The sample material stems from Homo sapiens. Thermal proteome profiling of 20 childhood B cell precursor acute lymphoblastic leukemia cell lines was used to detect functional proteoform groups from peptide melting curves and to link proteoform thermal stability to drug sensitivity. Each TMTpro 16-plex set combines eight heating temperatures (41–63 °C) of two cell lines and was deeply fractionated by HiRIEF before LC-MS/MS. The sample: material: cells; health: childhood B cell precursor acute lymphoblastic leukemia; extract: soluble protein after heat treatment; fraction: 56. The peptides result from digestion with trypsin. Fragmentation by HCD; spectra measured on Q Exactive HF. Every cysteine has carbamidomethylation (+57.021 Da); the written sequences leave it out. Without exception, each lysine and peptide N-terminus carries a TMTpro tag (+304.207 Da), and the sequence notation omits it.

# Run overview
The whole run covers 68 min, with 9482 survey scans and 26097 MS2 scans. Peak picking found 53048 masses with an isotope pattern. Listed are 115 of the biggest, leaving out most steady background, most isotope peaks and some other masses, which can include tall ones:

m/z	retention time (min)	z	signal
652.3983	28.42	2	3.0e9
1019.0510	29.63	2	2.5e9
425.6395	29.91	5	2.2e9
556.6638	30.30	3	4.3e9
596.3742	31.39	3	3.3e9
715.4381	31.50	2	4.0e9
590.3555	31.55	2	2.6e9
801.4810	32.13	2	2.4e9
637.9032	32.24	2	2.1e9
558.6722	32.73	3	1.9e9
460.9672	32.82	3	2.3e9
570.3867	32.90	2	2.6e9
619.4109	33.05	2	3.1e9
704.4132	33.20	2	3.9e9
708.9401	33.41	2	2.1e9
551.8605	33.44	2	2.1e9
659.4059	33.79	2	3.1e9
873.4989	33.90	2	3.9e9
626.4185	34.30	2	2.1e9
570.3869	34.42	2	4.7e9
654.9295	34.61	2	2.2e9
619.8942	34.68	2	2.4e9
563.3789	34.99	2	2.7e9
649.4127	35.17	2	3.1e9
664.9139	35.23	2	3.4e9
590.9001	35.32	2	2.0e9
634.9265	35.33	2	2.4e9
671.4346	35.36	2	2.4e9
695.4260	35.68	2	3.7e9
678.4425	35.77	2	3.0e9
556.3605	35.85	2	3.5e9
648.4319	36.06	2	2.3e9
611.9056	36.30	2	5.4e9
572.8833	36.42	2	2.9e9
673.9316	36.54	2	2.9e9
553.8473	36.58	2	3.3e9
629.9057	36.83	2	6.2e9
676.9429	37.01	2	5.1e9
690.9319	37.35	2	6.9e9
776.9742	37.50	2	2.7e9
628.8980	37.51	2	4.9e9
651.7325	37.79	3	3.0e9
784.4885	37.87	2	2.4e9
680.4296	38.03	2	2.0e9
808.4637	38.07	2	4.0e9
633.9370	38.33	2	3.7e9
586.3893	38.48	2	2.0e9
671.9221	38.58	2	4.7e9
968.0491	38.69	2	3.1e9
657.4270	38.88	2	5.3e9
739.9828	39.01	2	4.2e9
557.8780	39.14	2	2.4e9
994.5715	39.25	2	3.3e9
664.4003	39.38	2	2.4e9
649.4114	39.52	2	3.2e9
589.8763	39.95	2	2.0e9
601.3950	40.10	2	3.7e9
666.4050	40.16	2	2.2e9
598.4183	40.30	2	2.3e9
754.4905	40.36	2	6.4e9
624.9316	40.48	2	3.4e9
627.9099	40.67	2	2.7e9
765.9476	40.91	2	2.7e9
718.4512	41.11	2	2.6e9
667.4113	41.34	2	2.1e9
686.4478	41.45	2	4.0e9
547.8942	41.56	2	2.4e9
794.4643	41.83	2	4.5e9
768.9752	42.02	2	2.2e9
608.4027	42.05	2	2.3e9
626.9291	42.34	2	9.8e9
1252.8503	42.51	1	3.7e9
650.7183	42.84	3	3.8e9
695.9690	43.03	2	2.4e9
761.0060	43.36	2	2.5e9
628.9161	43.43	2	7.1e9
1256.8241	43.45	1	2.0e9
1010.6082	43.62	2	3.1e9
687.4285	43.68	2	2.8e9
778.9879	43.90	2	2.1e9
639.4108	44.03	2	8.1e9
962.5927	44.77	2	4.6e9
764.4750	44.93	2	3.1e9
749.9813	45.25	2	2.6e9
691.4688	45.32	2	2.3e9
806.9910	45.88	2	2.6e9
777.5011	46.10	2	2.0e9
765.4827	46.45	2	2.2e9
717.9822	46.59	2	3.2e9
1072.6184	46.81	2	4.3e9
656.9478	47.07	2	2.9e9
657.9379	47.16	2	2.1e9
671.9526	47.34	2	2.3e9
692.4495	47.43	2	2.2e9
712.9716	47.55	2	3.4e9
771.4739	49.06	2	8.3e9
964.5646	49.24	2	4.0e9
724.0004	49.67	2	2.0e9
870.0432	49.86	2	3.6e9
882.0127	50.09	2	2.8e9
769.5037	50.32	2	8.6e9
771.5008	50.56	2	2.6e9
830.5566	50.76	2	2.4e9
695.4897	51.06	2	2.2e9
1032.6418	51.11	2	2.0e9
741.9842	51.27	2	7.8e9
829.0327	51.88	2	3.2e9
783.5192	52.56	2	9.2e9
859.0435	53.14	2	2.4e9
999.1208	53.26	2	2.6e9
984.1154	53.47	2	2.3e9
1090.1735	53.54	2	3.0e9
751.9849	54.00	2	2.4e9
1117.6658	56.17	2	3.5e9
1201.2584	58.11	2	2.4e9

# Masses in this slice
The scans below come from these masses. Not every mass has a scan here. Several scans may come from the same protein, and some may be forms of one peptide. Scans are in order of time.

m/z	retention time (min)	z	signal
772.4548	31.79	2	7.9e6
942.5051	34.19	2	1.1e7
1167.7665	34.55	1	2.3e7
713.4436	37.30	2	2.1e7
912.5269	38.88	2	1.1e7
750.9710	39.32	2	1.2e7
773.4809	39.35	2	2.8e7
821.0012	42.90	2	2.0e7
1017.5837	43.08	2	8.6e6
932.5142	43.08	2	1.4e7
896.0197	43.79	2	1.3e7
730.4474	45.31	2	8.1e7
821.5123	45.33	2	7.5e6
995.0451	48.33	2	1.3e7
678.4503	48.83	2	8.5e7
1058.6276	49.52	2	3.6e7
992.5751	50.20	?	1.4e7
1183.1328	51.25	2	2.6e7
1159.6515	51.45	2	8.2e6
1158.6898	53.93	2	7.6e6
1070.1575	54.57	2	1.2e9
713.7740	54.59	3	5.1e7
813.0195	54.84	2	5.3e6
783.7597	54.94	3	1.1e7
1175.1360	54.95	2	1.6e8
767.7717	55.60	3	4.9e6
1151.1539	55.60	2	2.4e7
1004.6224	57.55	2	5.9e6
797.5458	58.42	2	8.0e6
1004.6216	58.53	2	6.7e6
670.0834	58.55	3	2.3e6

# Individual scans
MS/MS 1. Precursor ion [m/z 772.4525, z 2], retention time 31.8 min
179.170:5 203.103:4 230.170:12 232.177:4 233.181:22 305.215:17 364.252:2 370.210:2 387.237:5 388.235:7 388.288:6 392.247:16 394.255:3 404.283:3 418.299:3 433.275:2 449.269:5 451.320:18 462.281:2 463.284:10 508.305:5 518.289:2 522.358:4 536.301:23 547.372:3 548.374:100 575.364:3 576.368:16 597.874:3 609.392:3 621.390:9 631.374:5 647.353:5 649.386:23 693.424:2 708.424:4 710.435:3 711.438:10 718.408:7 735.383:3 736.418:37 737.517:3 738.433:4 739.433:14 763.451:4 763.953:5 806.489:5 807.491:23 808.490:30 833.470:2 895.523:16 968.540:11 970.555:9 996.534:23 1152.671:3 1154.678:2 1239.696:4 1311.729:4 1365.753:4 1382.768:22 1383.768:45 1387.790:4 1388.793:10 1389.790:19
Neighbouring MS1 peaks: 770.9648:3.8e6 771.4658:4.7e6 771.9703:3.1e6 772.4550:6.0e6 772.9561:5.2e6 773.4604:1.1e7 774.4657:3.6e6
Ranking:
* SGSISPYPK (99%)
From: Serine/arginine repetitive matrix protein 2 (SRRM2, Q9UQ35)
Explained peaks: [(451.320, "y1"), (548.374, "y2"), (711.438, "y3"), (808.490, "y4"), (895.523, "y5"), (1152.671, "y8"), (392.247, "b1"), (449.269, "b2"), (536.301, "b3"), (649.386, "b4"), (736.418, "b5"), (833.470, "b6"), (996.534, "b7"), (693.424, "y3-H2O"), (518.289, "b3-H2O"), (631.374, "b4-H2O"), (718.408, "b5-H2O"), (364.252, "a1"), (508.305, "a3"), (621.390, "a4"), (708.424, "a5"), (968.540, "a7"), (763.451, "prec-H2O^2+"), (305.215, "intact tag"), (763.953, "prec-H2O^2+ isotope")]

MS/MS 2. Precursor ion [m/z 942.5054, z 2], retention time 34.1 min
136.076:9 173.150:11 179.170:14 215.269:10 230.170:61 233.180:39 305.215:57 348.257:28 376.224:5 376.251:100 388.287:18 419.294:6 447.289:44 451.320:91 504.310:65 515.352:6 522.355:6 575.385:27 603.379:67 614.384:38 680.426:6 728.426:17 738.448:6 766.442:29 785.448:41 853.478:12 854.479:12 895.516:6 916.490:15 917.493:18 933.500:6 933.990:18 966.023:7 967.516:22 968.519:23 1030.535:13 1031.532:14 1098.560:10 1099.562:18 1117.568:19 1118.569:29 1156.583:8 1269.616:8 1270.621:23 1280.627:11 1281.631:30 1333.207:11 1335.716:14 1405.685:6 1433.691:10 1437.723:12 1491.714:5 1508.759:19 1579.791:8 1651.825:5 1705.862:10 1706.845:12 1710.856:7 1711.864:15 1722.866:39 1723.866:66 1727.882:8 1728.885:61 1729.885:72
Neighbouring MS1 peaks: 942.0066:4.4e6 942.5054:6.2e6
Ranking: unassigned

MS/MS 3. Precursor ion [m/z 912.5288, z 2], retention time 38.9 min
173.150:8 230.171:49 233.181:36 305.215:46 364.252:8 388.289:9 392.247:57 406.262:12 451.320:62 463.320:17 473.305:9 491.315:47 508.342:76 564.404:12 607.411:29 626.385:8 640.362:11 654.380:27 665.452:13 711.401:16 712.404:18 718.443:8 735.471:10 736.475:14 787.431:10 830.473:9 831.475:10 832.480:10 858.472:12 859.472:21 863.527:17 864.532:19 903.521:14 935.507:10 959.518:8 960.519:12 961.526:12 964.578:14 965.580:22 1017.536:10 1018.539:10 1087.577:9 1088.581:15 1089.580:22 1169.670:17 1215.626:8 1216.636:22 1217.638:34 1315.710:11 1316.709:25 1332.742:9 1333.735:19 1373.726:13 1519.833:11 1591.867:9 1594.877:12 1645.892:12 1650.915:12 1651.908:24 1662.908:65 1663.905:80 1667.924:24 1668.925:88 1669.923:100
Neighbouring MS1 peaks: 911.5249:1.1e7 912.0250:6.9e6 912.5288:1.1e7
Ranking:
* TYAFFSHTIK isolated at M+1 (75%)
* none of these (25%)
From: Alpha-aminoadipic semialdehyde synthase, mitochondrial (AASS, Q9UDR5), if the peptide is right
Explained peaks: [(451.320, "y1"), (564.404, "y2"), (665.452, "y3"), (406.262, "b1"), (640.362, "b3"), (787.431, "b4"), (305.215, "intact tag")]

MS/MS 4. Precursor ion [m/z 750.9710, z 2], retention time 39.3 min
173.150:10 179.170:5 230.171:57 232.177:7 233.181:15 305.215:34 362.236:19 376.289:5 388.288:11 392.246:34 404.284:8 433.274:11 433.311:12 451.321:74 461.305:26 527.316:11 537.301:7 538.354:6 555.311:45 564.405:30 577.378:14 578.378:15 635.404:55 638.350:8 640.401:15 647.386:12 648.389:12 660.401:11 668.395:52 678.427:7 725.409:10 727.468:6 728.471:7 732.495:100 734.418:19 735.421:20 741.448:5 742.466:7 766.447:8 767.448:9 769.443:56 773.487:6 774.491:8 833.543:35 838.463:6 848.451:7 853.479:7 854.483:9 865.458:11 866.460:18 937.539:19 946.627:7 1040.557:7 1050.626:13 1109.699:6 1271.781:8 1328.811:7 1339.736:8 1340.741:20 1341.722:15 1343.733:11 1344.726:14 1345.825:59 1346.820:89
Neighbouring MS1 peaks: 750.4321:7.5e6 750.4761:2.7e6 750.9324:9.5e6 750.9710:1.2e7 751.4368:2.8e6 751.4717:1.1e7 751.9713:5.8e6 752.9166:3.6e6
Ranking:
* SYITPALK (99%)
From: Alpha-aminoadipic semialdehyde synthase, mitochondrial (AASS, Q9UDR5)
Explained peaks: [(451.321, "y1"), (564.405, "y2"), (732.495, "y4"), (833.543, "y5"), (946.627, "y6"), (1109.699, "y7"), (392.246, "b1"), (555.311, "b2"), (668.395, "b3"), (769.443, "b4"), (937.539, "b6"), (1050.626, "b7"), (433.311, "y1-H2O"), (537.301, "b2-H2O"), (527.316, "a2"), (640.401, "a3"), (741.448, "a4"), (305.215, "intact tag")]

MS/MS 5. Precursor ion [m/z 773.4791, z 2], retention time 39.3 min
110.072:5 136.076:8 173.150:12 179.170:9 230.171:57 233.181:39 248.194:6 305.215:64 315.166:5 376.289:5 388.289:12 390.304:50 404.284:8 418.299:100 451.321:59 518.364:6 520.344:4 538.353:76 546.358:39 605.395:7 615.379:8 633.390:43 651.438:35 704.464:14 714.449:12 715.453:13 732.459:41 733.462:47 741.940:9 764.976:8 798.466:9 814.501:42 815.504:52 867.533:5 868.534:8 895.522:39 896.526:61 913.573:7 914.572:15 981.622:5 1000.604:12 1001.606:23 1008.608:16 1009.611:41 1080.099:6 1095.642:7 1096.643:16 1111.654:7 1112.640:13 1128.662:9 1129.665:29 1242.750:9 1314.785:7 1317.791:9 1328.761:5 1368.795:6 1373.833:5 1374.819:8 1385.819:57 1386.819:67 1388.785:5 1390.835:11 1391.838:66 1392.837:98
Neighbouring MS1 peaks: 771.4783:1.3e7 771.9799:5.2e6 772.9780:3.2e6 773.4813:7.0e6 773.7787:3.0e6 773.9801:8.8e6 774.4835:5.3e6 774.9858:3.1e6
Ranking:
* IQSVYISK (99%)
From: X-ray repair cross-complementing protein 6 (XRCC6, P12956)
Explained peaks: [(451.321, "y1"), (538.353, "y2"), (651.438, "y3"), (814.501, "y4"), (913.573, "y5"), (1000.604, "y6"), (1128.662, "y7"), (418.299, "b1"), (546.358, "b2"), (633.390, "b3"), (732.459, "b4"), (895.522, "b5"), (1008.608, "b6"), (1095.642, "b7"), (520.344, "y2-H2O"), (615.379, "b3-H2O"), (714.449, "b4-H2O"), (390.304, "a1"), (518.364, "a2"), (605.395, "a3"), (704.464, "a4"), (867.533, "a5"), (315.166, "int. QSV"), (136.076, "Imm-Y"), (305.215, "intact tag")]

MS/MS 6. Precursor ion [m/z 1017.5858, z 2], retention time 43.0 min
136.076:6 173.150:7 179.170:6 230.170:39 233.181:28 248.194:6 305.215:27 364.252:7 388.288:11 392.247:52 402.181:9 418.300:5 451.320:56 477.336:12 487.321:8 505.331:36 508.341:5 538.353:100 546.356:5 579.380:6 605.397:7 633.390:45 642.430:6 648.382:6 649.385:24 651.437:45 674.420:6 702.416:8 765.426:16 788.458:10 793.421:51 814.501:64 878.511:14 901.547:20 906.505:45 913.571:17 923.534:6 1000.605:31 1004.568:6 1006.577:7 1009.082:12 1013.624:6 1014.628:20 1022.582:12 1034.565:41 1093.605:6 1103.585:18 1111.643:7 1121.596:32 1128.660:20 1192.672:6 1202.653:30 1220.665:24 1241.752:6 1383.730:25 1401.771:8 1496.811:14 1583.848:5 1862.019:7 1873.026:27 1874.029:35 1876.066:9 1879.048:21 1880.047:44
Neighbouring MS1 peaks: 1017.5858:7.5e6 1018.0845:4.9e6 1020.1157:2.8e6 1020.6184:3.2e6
Compared with scan 5, this peptide measures about 488.21 Da heavier. Recurring here: that scan's y1, y2, y3, y4, y5, y6 and y7. Moved by the same mass: scan 5's b1 to 906.505 (b5 here), b2 to 1034.565 (b6 here), b3 to 1121.596 (b7 here), b4 to 1220.665 (b8 here), b5 to 1383.730 (b9 here).
Ranking:
* SIQCIQSVYISK (99%)
From: X-ray repair cross-complementing protein 6 (XRCC6, P12956)
Explained peaks: [(451.320, "y1"), (538.353, "y2"), (651.437, "y3"), (814.501, "y4"), (913.571, "y5"), (1000.605, "y6"), (1128.660, "y7"), (1241.752, "y8"), (1401.771, "y9"), (765.426, "y10^2+"), (392.247, "b1"), (505.331, "b2"), (633.390, "b3"), (793.421, "b4"), (906.505, "b5"), (1034.565, "b6"), (1121.596, "b7"), (1220.665, "b8"), (1383.730, "b9"), (1496.811, "b10"), (1583.848, "b11"), (1111.643, "y7-NH3"), (487.321, "b2-H2O"), (1103.585, "b7-H2O"), (1202.653, "b8-H2O"), (364.252, "a1"), (477.336, "a2"), (605.397, "a3"), (878.511, "a5"), (1093.605, "a7"), (1192.672, "a8"), (402.181, "int. IQC"), (136.076, "Imm-Y"), (305.215, "intact tag")]

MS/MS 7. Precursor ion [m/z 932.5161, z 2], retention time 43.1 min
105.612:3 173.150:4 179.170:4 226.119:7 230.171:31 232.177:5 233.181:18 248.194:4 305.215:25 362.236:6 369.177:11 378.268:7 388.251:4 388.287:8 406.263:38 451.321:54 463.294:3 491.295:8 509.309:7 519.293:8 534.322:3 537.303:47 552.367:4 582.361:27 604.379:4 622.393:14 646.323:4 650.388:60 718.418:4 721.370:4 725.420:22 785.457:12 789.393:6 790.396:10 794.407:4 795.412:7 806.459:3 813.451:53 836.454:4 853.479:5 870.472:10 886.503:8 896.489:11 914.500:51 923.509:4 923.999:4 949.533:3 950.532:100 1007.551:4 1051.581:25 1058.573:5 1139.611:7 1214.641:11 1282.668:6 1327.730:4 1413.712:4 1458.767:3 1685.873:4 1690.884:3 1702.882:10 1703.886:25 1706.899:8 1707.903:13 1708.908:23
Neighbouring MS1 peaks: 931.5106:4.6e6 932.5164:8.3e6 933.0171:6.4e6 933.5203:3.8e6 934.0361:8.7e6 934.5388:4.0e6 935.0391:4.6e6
Ranking:
* TMLYTPQE[Methyl]MK (90%)
From: RuvB-like 1 (RUVBL1, Q9Y265)
Explained peaks: [(451.321, "y1"), (582.361, "y2"), (725.420, "y3"), (853.479, "y4"), (950.532, "y5"), (1051.581, "y6"), (1214.641, "y7"), (1327.730, "y8"), (1458.767, "y9"), (406.263, "b1"), (537.303, "b2"), (650.388, "b3"), (813.451, "b4"), (914.500, "b5"), (1139.611, "b7"), (1282.668, "b8"), (1413.712, "b9"), (836.454, "y4-NH3"), (721.370, "y9-NH3^2+"), (519.293, "b2-H2O"), (896.489, "b5-H2O"), (378.268, "a1"), (509.309, "a2"), (622.393, "a3"), (785.457, "a4"), (886.503, "a5"), (923.509, "prec-H2O^2+"), (923.999, "prec-NH3^2+"), (226.119, "int. PQ"), (369.177, "int. PQE[Methyl]"), (305.215, "intact tag")]

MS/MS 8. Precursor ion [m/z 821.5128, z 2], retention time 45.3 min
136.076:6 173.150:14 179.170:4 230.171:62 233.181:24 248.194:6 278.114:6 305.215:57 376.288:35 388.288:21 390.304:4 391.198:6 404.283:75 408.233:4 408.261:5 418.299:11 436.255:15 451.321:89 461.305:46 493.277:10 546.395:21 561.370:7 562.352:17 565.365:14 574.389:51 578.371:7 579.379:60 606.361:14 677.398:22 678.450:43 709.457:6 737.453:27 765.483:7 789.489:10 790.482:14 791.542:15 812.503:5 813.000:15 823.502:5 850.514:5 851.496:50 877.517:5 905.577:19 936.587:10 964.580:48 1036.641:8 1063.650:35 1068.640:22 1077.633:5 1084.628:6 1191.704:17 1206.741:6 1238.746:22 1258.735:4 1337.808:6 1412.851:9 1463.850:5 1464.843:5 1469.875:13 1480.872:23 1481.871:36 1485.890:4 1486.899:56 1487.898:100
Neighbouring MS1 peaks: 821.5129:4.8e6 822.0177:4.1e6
Ranking:
* VGIYNLVQK (99%)
From: X-ray repair cross-complementing protein 6 (XRCC6, P12956)
Explained peaks: [(451.321, "y1"), (579.379, "y2"), (678.450, "y3"), (905.577, "y5"), (1068.640, "y6"), (1238.746, "y8"), (404.283, "b1"), (461.305, "b2"), (574.389, "b3"), (737.453, "b4"), (851.496, "b5"), (964.580, "b6"), (1063.650, "b7"), (1191.704, "b8"), (561.370, "y2-H2O"), (562.352, "y2-NH3"), (376.288, "a1"), (546.395, "a3"), (709.457, "a4"), (823.502, "a5"), (936.587, "a6"), (812.503, "prec-H2O^2+"), (813.000, "prec-NH3^2+"), (278.114, "int. YN"), (391.198, "int. IYN"), (136.076, "Imm-Y"), (305.215, "intact tag")]

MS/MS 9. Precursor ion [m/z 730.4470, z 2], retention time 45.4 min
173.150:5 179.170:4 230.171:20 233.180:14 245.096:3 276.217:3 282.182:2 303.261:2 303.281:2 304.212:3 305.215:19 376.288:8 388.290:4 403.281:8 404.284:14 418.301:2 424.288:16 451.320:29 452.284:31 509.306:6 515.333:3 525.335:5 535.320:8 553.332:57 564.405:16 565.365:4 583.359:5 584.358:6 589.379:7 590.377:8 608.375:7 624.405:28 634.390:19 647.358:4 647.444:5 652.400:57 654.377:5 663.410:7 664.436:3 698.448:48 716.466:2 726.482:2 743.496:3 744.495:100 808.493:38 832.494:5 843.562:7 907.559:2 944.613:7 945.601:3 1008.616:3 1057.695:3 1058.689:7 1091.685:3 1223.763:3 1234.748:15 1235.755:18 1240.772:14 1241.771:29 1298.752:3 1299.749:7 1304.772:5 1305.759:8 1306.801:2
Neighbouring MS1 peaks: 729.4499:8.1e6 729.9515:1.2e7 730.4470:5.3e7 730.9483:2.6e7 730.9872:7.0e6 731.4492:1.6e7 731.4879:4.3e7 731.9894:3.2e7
Ranking:
* FTVPM[Oxidation]LK (98%)
From: X-ray repair cross-complementing protein 6 (XRCC6, P12956)
Explained peaks: [(451.320, "y1"), (564.405, "y2"), (808.493, "y4"), (907.559, "y5"), (1008.616, "y6"), (452.284, "b1"), (553.332, "b2"), (652.400, "b3"), (647.444, "y3-CH4SO"), (744.495, "y4-CH4SO"), (843.562, "y5-CH4SO"), (944.613, "y6-CH4SO"), (535.320, "b2-H2O"), (634.390, "b3-H2O"), (832.494, "b5-CH4SO"), (424.288, "a1"), (525.335, "a2"), (624.405, "a3"), (698.448, "prec-CH4SO^2+"), (305.215, "intact tag")]

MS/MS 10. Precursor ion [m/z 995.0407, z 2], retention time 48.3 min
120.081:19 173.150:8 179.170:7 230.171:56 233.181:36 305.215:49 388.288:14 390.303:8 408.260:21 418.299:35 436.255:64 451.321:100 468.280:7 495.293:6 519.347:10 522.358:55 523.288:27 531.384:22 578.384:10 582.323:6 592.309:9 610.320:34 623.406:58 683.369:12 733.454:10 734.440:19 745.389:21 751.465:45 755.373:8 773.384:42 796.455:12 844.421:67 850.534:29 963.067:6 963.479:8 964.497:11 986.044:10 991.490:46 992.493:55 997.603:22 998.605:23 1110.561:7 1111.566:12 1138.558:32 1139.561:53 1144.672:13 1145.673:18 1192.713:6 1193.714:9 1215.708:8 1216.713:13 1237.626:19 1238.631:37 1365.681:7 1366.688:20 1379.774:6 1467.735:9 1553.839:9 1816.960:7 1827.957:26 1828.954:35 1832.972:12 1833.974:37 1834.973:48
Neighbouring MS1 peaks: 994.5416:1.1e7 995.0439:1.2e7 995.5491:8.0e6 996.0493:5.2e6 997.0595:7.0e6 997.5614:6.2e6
Ranking: unassigned

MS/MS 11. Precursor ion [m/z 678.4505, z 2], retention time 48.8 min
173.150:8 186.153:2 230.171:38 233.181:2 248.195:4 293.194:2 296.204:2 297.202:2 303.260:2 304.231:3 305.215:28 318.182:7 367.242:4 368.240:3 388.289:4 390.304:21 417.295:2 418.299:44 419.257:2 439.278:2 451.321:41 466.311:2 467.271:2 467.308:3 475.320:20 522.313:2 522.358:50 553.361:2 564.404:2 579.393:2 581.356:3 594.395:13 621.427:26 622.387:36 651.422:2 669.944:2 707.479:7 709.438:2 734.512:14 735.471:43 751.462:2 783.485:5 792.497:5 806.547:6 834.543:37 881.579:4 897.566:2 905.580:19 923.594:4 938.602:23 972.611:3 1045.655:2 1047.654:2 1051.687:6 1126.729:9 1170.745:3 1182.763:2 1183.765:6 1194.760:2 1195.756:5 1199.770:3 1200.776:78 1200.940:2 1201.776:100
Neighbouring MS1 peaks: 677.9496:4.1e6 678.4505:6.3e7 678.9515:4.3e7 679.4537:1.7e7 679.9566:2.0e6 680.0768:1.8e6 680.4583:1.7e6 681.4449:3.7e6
Ranking:
* LGFLVAK (99%)
From: Alpha-aminoadipic semialdehyde synthase, mitochondrial (AASS, Q9UDR5) (or a close relative)
Explained peaks: [(451.321, "y1"), (522.358, "y2"), (621.427, "y3"), (734.512, "y4"), (881.579, "y5"), (938.602, "y6"), (418.299, "b1"), (475.320, "b2"), (622.387, "b3"), (735.471, "b4"), (834.543, "b5"), (905.580, "b6"), (390.304, "a1"), (594.395, "a3"), (707.479, "a4"), (806.547, "a5"), (318.182, "int. GFL"), (305.215, "intact tag")]

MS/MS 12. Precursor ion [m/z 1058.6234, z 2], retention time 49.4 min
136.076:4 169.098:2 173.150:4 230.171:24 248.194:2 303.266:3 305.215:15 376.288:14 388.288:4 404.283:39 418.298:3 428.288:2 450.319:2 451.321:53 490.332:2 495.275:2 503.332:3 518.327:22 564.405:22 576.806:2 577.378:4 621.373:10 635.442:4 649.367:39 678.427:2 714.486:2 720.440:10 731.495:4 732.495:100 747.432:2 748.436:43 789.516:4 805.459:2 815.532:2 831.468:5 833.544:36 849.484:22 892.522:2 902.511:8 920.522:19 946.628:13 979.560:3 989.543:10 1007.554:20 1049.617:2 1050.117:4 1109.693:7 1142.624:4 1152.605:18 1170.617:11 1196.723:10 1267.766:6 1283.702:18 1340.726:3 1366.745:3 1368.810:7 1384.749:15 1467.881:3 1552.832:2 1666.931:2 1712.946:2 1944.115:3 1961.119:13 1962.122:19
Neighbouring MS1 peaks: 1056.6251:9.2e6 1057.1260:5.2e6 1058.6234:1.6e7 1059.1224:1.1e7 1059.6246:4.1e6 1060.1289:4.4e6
Against scan 4, this peptide measures about 615.30 Da heavier. The peaks in common include that scan's y1, y2, y4, y5, y6 and y7. Moved by the same mass: scan 4's b1 to 1007.554 (b7 here), b2 to 1170.617 (b8 here), b3 to 1283.702 (b9 here), b4 to 1384.749 (b10 here), b6 to 1552.832 (b12 here).
Ranking:
* VNMVTASYITPALK (99%)
From: Alpha-aminoadipic semialdehyde synthase, mitochondrial (AASS, Q9UDR5)
Explained peaks: [(451.321, "y1"), (564.405, "y2"), (635.442, "y3"), (732.495, "y4"), (833.544, "y5"), (946.628, "y6"), (1109.693, "y7"), (1196.723, "y8"), (1267.766, "y9"), (1368.810, "y10"), (1467.881, "y11"), (404.283, "b1"), (518.327, "b2"), (649.367, "b3"), (748.436, "b4"), (849.484, "b5"), (920.522, "b6"), (1007.554, "b7"), (1170.617, "b8"), (1283.702, "b9"), (1384.749, "b10"), (1552.832, "b12"), (714.486, "y4-H2O"), (815.532, "y5-H2O"), (831.468, "b5-H2O"), (902.511, "b6-H2O"), (989.543, "b7-H2O"), (1152.605, "b8-H2O"), (1366.745, "b10-H2O"), (376.288, "a1"), (490.332, "a2"), (621.373, "a3"), (720.440, "a4"), (892.522, "a6"), (979.560, "a7"), (1142.624, "a8"), (1049.617, "prec-H2O^2+"), (1050.117, "prec-NH3^2+"), (169.098, "int. PA"), (136.076, "Imm-Y"), (305.215, "intact tag")]

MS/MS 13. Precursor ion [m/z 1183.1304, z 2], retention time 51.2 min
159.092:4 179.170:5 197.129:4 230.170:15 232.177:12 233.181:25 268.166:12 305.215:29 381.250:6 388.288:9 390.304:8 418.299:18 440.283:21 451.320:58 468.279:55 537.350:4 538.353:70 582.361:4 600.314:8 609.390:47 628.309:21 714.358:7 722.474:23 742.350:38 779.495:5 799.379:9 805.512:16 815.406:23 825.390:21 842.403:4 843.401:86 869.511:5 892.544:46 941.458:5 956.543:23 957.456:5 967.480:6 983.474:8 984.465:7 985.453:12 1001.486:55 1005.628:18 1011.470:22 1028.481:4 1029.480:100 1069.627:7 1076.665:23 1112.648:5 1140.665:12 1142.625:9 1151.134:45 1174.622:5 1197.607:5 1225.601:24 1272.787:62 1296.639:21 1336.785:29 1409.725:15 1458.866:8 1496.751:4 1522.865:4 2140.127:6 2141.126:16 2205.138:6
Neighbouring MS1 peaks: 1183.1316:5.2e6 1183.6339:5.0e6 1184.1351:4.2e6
Ranking:
* YCNTWPVAISM[Oxidation]LASK (99%)
From: Sorbitol dehydrogenase (SORD, Q00796)
Explained peaks: [(451.320, "y1"), (538.353, "y2"), (609.390, "y3"), (722.474, "y4"), (869.511, "y5"), (956.543, "y6"), (1069.627, "y7"), (1140.665, "y8"), (1336.785, "y10"), (1522.865, "y11"), (468.279, "b1"), (628.309, "b2"), (742.350, "b3"), (843.401, "b4"), (1029.480, "b5"), (1225.601, "b7"), (1296.639, "b8"), (1409.725, "b9"), (1496.751, "b10"), (805.512, "y5-CH4SO"), (892.544, "y6-CH4SO"), (1005.628, "y7-CH4SO"), (1076.665, "y8-CH4SO"), (1272.787, "y10-CH4SO"), (1458.866, "y11-CH4SO"), (825.390, "b4-H2O"), (1011.470, "b5-H2O"), (440.283, "a1"), (600.314, "a2"), (714.358, "a3"), (815.406, "a4"), (1001.486, "a5"), (1197.607, "a7"), (1151.134, "prec-CH4SO^2+"), (1174.622, "prec-NH3^2+"), (197.129, "int. PV"), (268.166, "int. PVA"), (381.250, "int. PVAI"), (159.092, "Imm-W"), (305.215, "intact tag")]

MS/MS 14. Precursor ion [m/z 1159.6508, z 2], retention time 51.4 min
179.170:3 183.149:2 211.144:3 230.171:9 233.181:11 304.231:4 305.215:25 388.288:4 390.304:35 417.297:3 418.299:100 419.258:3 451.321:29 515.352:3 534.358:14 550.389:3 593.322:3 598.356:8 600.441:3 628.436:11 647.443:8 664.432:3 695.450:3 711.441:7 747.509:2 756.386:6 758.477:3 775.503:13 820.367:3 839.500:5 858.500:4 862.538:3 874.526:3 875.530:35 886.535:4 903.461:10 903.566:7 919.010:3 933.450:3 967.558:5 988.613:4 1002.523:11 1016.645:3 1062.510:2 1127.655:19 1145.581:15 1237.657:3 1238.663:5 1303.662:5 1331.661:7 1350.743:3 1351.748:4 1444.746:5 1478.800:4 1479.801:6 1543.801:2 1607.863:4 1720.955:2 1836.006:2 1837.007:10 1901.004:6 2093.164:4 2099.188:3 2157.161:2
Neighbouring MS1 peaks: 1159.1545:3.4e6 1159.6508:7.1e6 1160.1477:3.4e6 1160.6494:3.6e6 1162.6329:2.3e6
Ranking:
* LPLFSSCQIQQLM[Oxidation]K isolated at M+1 (75%)
* LPLFSSCQ[Deamidated]IQQLM[Oxidation]K (10%)
* none of these (15%)
Deamidation and a 13C precursor both add about 1 Da.
From: DDB1- and CUL4-associated factor 1 (DCAF1, Q9Y4B6)
Explained peaks (best match): [(451.321, "y1"), (598.356, "y2"), (711.441, "y3"), (839.500, "y4"), (967.558, "y5"), (418.299, "b1"), (515.352, "b2"), (628.436, "b3"), (775.503, "b4"), (862.538, "b5"), (1237.657, "b8"), (1350.743, "b9"), (1478.800, "b10"), (534.358, "y2-CH4SO"), (647.443, "y3-CH4SO"), (903.566, "y5-CH4SO"), (1016.645, "y6-CH4SO"), (1836.006, "y13-CH4SO"), (390.304, "a1"), (600.441, "a3"), (747.509, "a4"), (183.149, "int. PL-CO"), (211.144, "int. PL"), (305.215, "intact tag"), (1238.663, "b8 isotope"), (1351.748, "b9 isotope"), (1479.801, "b10 isotope"), (1837.007, "y13-CH4SO isotope")]

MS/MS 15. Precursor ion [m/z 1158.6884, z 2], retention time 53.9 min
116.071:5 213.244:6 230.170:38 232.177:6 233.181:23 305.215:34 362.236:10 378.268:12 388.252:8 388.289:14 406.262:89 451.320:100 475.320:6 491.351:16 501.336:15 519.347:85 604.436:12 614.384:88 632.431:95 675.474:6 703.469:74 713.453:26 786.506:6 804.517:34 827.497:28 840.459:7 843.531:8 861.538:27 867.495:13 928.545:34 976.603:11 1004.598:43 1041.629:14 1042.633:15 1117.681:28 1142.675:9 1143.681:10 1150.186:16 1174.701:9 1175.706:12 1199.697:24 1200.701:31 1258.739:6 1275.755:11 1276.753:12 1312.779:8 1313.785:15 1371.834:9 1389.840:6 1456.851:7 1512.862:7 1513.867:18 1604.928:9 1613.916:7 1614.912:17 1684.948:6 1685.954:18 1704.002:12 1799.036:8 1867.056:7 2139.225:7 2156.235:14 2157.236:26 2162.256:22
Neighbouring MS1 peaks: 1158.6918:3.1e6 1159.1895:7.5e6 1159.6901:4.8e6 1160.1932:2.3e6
Ranking:
* TILATGE[Methyl]LGTLTNVYK (90%)
From: Deoxyribose-phosphate aldolase (DERA, Q9Y315)
Explained peaks: [(451.320, "y1"), (614.384, "y2"), (713.453, "y3"), (827.497, "y4"), (928.545, "y5"), (1041.629, "y6"), (1142.675, "y7"), (1199.697, "y8"), (1312.779, "y9"), (1512.862, "y11"), (1613.916, "y12"), (1684.948, "y13"), (406.262, "b1"), (519.347, "b2"), (632.431, "b3"), (703.469, "b4"), (804.517, "b5"), (861.538, "b6"), (1004.598, "b7"), (1117.681, "b8"), (1174.701, "b9"), (1275.755, "b10"), (501.336, "b2-H2O"), (786.506, "b5-H2O"), (843.531, "b6-H2O"), (1685.954, "b14-NH3"), (378.268, "a1"), (491.351, "a2"), (604.436, "a3"), (675.474, "a4"), (976.603, "a7"), (1150.186, "prec-NH3^2+"), (305.215, "intact tag"), (1042.633, "y6 isotope"), (1143.681, "y7 isotope"), (1175.706, "b9 isotope"), (1200.701, "y8 isotope"), (1276.753, "b10 isotope")]

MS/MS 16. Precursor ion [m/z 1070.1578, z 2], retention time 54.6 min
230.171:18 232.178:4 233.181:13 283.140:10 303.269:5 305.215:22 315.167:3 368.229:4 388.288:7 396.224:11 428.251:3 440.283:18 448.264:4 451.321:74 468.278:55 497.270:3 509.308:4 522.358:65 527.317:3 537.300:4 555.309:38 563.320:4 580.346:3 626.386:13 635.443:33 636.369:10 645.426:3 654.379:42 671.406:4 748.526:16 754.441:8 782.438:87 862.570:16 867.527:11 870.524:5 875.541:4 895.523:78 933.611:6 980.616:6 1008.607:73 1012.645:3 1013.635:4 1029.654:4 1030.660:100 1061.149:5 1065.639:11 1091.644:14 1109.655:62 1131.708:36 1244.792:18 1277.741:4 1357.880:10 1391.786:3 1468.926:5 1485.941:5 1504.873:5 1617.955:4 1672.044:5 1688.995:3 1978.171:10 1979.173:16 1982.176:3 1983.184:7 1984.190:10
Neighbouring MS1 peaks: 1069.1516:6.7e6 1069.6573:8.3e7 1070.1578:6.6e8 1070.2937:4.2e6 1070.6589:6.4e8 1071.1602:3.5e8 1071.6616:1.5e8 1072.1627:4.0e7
Ranking:
* YSVQLLTPANLLAK (99%)
From: RuvB-like 1 (RUVBL1, Q9Y265)
Explained peaks: [(451.321, "y1"), (522.358, "y2"), (635.443, "y3"), (748.526, "y4"), (862.570, "y5"), (933.611, "y6"), (1030.660, "y7"), (1131.708, "y8"), (1244.792, "y9"), (1357.880, "y10"), (1485.941, "y11"), (1672.044, "y13"), (468.278, "b1"), (555.309, "b2"), (654.379, "b3"), (782.438, "b4"), (895.523, "b5"), (1008.607, "b6"), (1109.655, "b7"), (1277.741, "b9"), (1391.786, "b10"), (1504.873, "b11"), (1617.955, "b12"), (1688.995, "b13"), (1013.635, "y7-NH3"), (537.300, "b2-H2O"), (636.369, "b3-H2O"), (1091.644, "b7-H2O"), (440.283, "a1"), (527.317, "a2"), (626.386, "a3"), (754.441, "a4"), (867.527, "a5"), (980.616, "a6"), (1061.149, "prec-H2O^2+"), (283.140, "int. PAN"), (315.167, "int. SVQ"), (396.224, "int. PANL"), (428.251, "int. SVQL"), (509.308, "int. PANLL"), (580.346, "int. PANLLA"), (305.215, "intact tag")]

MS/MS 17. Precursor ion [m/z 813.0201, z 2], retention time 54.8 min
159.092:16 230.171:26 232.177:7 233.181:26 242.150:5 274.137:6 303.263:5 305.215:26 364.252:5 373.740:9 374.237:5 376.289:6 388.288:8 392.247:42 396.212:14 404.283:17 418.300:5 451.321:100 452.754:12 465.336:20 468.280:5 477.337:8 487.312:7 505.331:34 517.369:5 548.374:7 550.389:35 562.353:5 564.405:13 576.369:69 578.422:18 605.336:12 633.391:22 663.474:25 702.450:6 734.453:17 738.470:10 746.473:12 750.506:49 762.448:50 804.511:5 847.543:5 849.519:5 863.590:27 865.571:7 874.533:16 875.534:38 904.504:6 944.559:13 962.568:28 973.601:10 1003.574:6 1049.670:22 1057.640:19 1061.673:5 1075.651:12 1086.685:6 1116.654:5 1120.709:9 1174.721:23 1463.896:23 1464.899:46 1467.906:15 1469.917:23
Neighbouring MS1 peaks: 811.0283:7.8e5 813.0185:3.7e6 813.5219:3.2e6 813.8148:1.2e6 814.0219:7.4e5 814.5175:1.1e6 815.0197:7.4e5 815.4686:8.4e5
Ranking:
* SLAWLSLVK (99%)
From: Deoxyribose-phosphate aldolase (DERA, Q9Y315)
Explained peaks: [(451.321, "y1"), (550.389, "y2"), (663.474, "y3"), (750.506, "y4"), (863.590, "y5"), (1049.670, "y6"), (1120.709, "y7"), (392.247, "b1"), (505.331, "b2"), (576.369, "b3"), (762.448, "b4"), (875.534, "b5"), (962.568, "b6"), (1075.651, "b7"), (1174.721, "b8"), (944.559, "b6-H2O"), (1057.640, "b7-H2O"), (364.252, "a1"), (477.337, "a2"), (548.374, "a3"), (734.453, "a4"), (847.543, "a5"), (804.511, "prec-NH3^2+"), (159.092, "Imm-W"), (305.215, "intact tag")]

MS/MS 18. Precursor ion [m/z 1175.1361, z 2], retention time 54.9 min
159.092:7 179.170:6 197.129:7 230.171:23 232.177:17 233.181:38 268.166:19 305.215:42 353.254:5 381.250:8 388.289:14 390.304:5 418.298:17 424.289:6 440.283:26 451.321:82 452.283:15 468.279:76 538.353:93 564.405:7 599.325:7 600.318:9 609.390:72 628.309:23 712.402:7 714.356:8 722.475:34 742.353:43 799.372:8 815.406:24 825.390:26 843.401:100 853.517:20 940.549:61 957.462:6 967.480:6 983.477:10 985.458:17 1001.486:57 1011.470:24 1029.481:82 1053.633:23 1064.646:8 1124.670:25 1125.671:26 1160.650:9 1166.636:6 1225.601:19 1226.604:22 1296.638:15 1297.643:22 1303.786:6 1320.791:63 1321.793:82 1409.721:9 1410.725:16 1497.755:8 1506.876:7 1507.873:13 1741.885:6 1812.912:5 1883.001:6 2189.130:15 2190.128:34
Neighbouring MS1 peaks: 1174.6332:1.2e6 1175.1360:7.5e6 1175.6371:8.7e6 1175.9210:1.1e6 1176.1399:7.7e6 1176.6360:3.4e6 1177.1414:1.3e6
Relative to scan 13, this peptide measures about 15.99 Da lighter. Recurring here: that scan's b5, b7, b8, b9, y1, y2, y3 and y4. Shifted by that mass: that scan's y5 to 853.517, y6 to 940.549, y7 to 1053.633, y8 to 1124.670, y10 to 1320.791.
Ranking:
* YCNTWPVAISMLASK (99%)
From: Sorbitol dehydrogenase (SORD, Q00796)
Explained peaks: [(451.321, "y1"), (538.353, "y2"), (609.390, "y3"), (722.475, "y4"), (853.517, "y5"), (940.549, "y6"), (1053.633, "y7"), (1124.670, "y8"), (1320.791, "y10"), (1506.876, "y11"), (468.279, "b1"), (628.309, "b2"), (742.353, "b3"), (843.401, "b4"), (1029.481, "b5"), (1225.601, "b7"), (1296.638, "b8"), (1409.721, "b9"), (825.390, "b4-H2O"), (1011.470, "b5-H2O"), (440.283, "a1"), (600.318, "a2"), (714.356, "a3"), (815.406, "a4"), (1001.486, "a5"), (197.129, "int. PV"), (268.166, "int. PVA"), (381.250, "int. PVAI"), (599.325, "int. PVAISM"), (159.092, "Imm-W"), (305.215, "intact tag"), (1125.671, "y8 isotope"), (1226.604, "b7 isotope"), (1297.643, "b8 isotope"), (1321.793, "y10 isotope")]

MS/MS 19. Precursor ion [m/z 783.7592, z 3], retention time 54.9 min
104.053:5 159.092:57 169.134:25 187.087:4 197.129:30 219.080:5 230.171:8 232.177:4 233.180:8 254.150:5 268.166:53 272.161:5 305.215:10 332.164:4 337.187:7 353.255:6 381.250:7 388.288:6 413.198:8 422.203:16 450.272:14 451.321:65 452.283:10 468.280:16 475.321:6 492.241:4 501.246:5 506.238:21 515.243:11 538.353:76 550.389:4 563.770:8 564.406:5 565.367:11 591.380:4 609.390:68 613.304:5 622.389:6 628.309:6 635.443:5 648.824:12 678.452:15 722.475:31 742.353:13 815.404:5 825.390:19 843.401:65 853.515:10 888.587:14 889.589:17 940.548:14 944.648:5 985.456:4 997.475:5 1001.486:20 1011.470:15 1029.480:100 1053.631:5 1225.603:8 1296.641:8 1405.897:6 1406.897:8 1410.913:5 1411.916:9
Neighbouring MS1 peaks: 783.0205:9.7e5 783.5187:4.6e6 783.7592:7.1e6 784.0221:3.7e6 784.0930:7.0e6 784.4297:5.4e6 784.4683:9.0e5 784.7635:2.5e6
Same neutral mass as scan 18, at another charge and at about the same time. The peaks in common include scan 18's b8, y1, y2, y3, y4, y5, y6 and y7.
Ranking:
* YCNTWPVAISMLASK (99%)
From: Sorbitol dehydrogenase (SORD, Q00796)
Explained peaks: [(451.321, "y1"), (538.353, "y2"), (609.390, "y3"), (722.475, "y4"), (853.515, "y5"), (940.548, "y6"), (1053.631, "y7"), (468.280, "b1"), (628.309, "b2"), (742.353, "b3"), (843.401, "b4"), (1029.480, "b5"), (1225.603, "b7"), (1296.641, "b8"), (591.380, "y3-H2O"), (825.390, "b4-H2O"), (1011.470, "b5-H2O"), (815.404, "a4"), (1001.486, "a5"), (169.134, "int. PV-CO"), (197.129, "int. PV"), (219.080, "int. SM"), (254.150, "int. AIS-H2O"), (268.166, "int. PVA"), (272.161, "int. AIS"), (332.164, "int. ISM"), (381.250, "int. PVAI"), (104.053, "Imm-M"), (159.092, "Imm-W"), (305.215, "intact tag")]

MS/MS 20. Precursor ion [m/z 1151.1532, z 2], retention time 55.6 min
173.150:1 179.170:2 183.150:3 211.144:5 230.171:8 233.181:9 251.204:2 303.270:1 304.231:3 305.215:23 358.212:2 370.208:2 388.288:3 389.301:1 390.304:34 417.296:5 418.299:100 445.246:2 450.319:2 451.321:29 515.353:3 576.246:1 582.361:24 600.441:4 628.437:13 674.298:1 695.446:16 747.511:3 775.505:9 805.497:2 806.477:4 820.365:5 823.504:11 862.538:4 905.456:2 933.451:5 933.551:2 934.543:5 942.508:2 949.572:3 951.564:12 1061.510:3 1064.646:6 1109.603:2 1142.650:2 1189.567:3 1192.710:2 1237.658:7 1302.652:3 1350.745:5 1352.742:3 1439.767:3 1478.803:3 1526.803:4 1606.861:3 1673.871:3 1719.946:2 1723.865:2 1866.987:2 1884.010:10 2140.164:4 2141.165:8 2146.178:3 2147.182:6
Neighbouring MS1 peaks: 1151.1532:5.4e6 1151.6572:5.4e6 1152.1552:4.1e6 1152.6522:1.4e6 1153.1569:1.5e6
Ranking:
* LPLFSSCQIQQLMK (99%)
From: DDB1- and CUL4-associated factor 1 (DCAF1, Q9Y4B6)
Explained peaks: [(451.321, "y1"), (582.361, "y2"), (695.446, "y3"), (823.504, "y4"), (951.564, "y5"), (1064.646, "y6"), (1192.710, "y7"), (1352.742, "y8"), (1439.767, "y9"), (1526.803, "y10"), (1673.871, "y11"), (1884.010, "y13"), (942.508, "y13^2+"), (418.299, "b1"), (515.353, "b2"), (628.437, "b3"), (775.505, "b4"), (862.538, "b5"), (949.572, "b6"), (1109.603, "b7"), (1237.658, "b8"), (1350.745, "b9"), (1478.803, "b10"), (1606.861, "b11"), (1719.946, "b12"), (805.497, "y4-H2O"), (806.477, "y4-NH3"), (934.543, "y5-NH3"), (1866.987, "y13-NH3"), (390.304, "a1"), (600.441, "a3"), (747.511, "a4"), (1142.650, "prec-NH3^2+"), (183.150, "int. PL-CO"), (211.144, "int. PL"), (358.212, "int. PLF"), (370.208, "int. QIQ"), (445.246, "int. PLFS"), (305.215, "intact tag")]

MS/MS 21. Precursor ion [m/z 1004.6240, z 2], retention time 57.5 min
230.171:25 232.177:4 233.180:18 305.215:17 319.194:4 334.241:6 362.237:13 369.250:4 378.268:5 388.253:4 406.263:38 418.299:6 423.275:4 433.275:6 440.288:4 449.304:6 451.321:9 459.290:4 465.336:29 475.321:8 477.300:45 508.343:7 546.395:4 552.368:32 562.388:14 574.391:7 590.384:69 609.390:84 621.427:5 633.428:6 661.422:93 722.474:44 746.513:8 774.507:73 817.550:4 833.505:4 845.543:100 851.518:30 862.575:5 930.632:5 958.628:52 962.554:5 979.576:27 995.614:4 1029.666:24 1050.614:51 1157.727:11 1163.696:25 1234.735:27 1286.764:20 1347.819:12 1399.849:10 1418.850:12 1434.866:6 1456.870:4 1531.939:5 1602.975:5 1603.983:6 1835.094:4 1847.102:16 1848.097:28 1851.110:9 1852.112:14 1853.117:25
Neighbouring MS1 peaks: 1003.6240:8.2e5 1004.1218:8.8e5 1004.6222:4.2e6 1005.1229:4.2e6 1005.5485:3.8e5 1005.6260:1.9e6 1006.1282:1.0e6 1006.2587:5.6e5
Ranking: no confident match

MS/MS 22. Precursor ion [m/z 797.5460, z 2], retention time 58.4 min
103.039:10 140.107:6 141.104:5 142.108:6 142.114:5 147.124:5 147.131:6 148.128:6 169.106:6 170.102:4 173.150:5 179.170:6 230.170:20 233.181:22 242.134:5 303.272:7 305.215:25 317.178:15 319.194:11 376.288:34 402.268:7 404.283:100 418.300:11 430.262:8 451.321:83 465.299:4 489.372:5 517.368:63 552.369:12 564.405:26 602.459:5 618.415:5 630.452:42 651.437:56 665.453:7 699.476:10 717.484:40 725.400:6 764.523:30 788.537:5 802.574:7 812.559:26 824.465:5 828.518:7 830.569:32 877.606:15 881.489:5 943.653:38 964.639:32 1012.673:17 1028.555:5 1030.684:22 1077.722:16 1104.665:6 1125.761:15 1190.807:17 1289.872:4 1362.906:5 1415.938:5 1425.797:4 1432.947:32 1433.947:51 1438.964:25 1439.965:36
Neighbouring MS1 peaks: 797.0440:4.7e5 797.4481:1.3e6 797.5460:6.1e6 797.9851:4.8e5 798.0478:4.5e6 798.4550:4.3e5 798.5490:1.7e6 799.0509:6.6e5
Ranking:
* VLLSLLSIK (99%)
From: DDB1- and CUL4-associated factor 1 (DCAF1, Q9Y4B6)
Explained peaks: [(451.321, "y1"), (564.405, "y2"), (651.437, "y3"), (764.523, "y4"), (877.606, "y5"), (964.639, "y6"), (1077.722, "y7"), (1190.807, "y8"), (404.283, "b1"), (517.368, "b2"), (630.452, "b3"), (717.484, "b4"), (830.569, "b5"), (943.653, "b6"), (1030.684, "b7"), (699.476, "b4-H2O"), (812.559, "b5-H2O"), (1012.673, "b7-H2O"), (1125.761, "b8-H2O"), (376.288, "a1"), (489.372, "a2"), (602.459, "a3"), (802.574, "a5"), (788.537, "prec-H2O^2+"), (305.215, "intact tag")]

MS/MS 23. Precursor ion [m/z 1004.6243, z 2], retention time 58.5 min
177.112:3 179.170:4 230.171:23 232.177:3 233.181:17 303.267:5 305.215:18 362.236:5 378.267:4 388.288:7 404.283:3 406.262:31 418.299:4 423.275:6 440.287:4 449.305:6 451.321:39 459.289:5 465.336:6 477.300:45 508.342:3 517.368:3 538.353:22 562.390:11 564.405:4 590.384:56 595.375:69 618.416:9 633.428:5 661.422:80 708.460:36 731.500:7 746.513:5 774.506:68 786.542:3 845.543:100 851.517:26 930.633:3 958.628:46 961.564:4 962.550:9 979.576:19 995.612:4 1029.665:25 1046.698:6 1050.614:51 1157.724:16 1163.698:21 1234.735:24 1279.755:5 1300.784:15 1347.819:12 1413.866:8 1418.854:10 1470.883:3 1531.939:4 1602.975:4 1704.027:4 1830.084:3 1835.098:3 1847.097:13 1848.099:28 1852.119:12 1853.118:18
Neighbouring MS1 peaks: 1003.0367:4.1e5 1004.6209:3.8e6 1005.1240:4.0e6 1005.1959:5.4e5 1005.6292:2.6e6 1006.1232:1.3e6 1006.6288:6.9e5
Ranking:
* TALALAIAQE[Methyl]LGSK (90%)
From: RuvB-like 1 (RUVBL1, Q9Y265)
Explained peaks: [(451.321, "y1"), (538.353, "y2"), (595.375, "y3"), (708.460, "y4"), (851.517, "y5"), (979.576, "y6"), (1050.614, "y7"), (1163.698, "y8"), (1234.735, "y9"), (1347.819, "y10"), (1418.854, "y11"), (1531.939, "y12"), (1602.975, "y13"), (406.262, "b1"), (477.300, "b2"), (590.384, "b3"), (661.422, "b4"), (774.506, "b5"), (845.543, "b6"), (958.628, "b7"), (1029.665, "b8"), (1157.724, "b9"), (1300.784, "b10"), (1413.866, "b11"), (1470.883, "b12"), (961.564, "y6-H2O"), (962.550, "y6-NH3"), (459.289, "b2-H2O"), (378.267, "a1"), (449.305, "a2"), (562.390, "a3"), (633.428, "a4"), (746.513, "a5"), (930.633, "a7"), (995.612, "prec-H2O^2+"), (305.215, "intact tag")]

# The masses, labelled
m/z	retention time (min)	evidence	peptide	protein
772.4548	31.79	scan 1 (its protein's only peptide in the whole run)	SGSISPYPK	SRRM2 (rests on one peptide)
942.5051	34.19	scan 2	unknown	-
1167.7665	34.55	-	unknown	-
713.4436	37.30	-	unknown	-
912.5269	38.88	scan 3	TYAFFSHTIK isolated at M+1 (uncertain)	AASS, if the peptide is right
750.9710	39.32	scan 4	SYITPALK	AASS
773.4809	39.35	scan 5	IQSVYISK	XRCC6
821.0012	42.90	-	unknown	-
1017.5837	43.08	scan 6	SIQCIQSVYISK	XRCC6
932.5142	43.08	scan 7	TMLYTPQE[Methyl]MK	RUVBL1
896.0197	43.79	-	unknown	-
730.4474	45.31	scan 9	FTVPM[Oxidation]LK	XRCC6
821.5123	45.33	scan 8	VGIYNLVQK	XRCC6
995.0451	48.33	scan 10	unknown	-
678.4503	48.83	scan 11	LGFLVAK	AASS (or a close relative)
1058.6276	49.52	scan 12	VNMVTASYITPALK	AASS
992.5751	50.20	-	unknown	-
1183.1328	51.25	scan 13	YCNTWPVAISM[Oxidation]LASK	SORD
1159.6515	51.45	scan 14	LPLFSSCQIQQLM[Oxidation]K isolated at M+1 (uncertain)	DCAF1
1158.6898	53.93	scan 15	TILATGE[Methyl]LGTLTNVYK	DERA
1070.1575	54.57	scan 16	YSVQLLTPANLLAK	RUVBL1
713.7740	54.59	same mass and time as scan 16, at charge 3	YSVQLLTPANLLAK	RUVBL1
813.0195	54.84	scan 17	SLAWLSLVK	DERA
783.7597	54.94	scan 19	YCNTWPVAISMLASK	SORD
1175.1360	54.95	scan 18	YCNTWPVAISMLASK	SORD
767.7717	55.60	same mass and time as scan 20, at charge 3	LPLFSSCQIQQLMK	DCAF1
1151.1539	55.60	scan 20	LPLFSSCQIQQLMK	DCAF1
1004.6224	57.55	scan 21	unknown	-
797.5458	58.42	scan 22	VLLSLLSIK	DCAF1
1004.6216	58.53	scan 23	TALALAIAQE[Methyl]LGSK	RUVBL1
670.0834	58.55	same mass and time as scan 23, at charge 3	TALALAIAQE[Methyl]LGSK	RUVBL1

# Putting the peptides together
- Scans 4, 11 and 12: 3 peptides of Alpha-aminoadipic semialdehyde synthase, mitochondrial (AASS, Q9UDR5). These scans cover residues 540-546 and 571-584 of its 926 residues. 1 of the peptides could also come from a close relative. Scan 3 may belong here too.
- Scans 5, 6, 8 and 9: 4 peptides of X-ray repair cross-complementing protein 6 (XRCC6, P12956). These scans cover residues 63-74, 271-279 and 576-582 of its 609 residues.
- Scans 7, 16 and 23: 3 peptides of RuvB-like 1 (RUVBL1, Q9Y265). These scans cover residues 77-90, 363-372 and 405-418 of its 456 residues.
- Scans 14, 20 and 22: 2 peptides of DDB1- and CUL4-associated factor 1 (DCAF1, Q9Y4B6). These scans cover residues 737-745 and 778-791 of its 1507 residues.
- Scans 15 and 17: 2 peptides of Deoxyribose-phosphate aldolase (DERA, Q9Y315). These scans cover residues 189-204 and 265-273 of its 318 residues.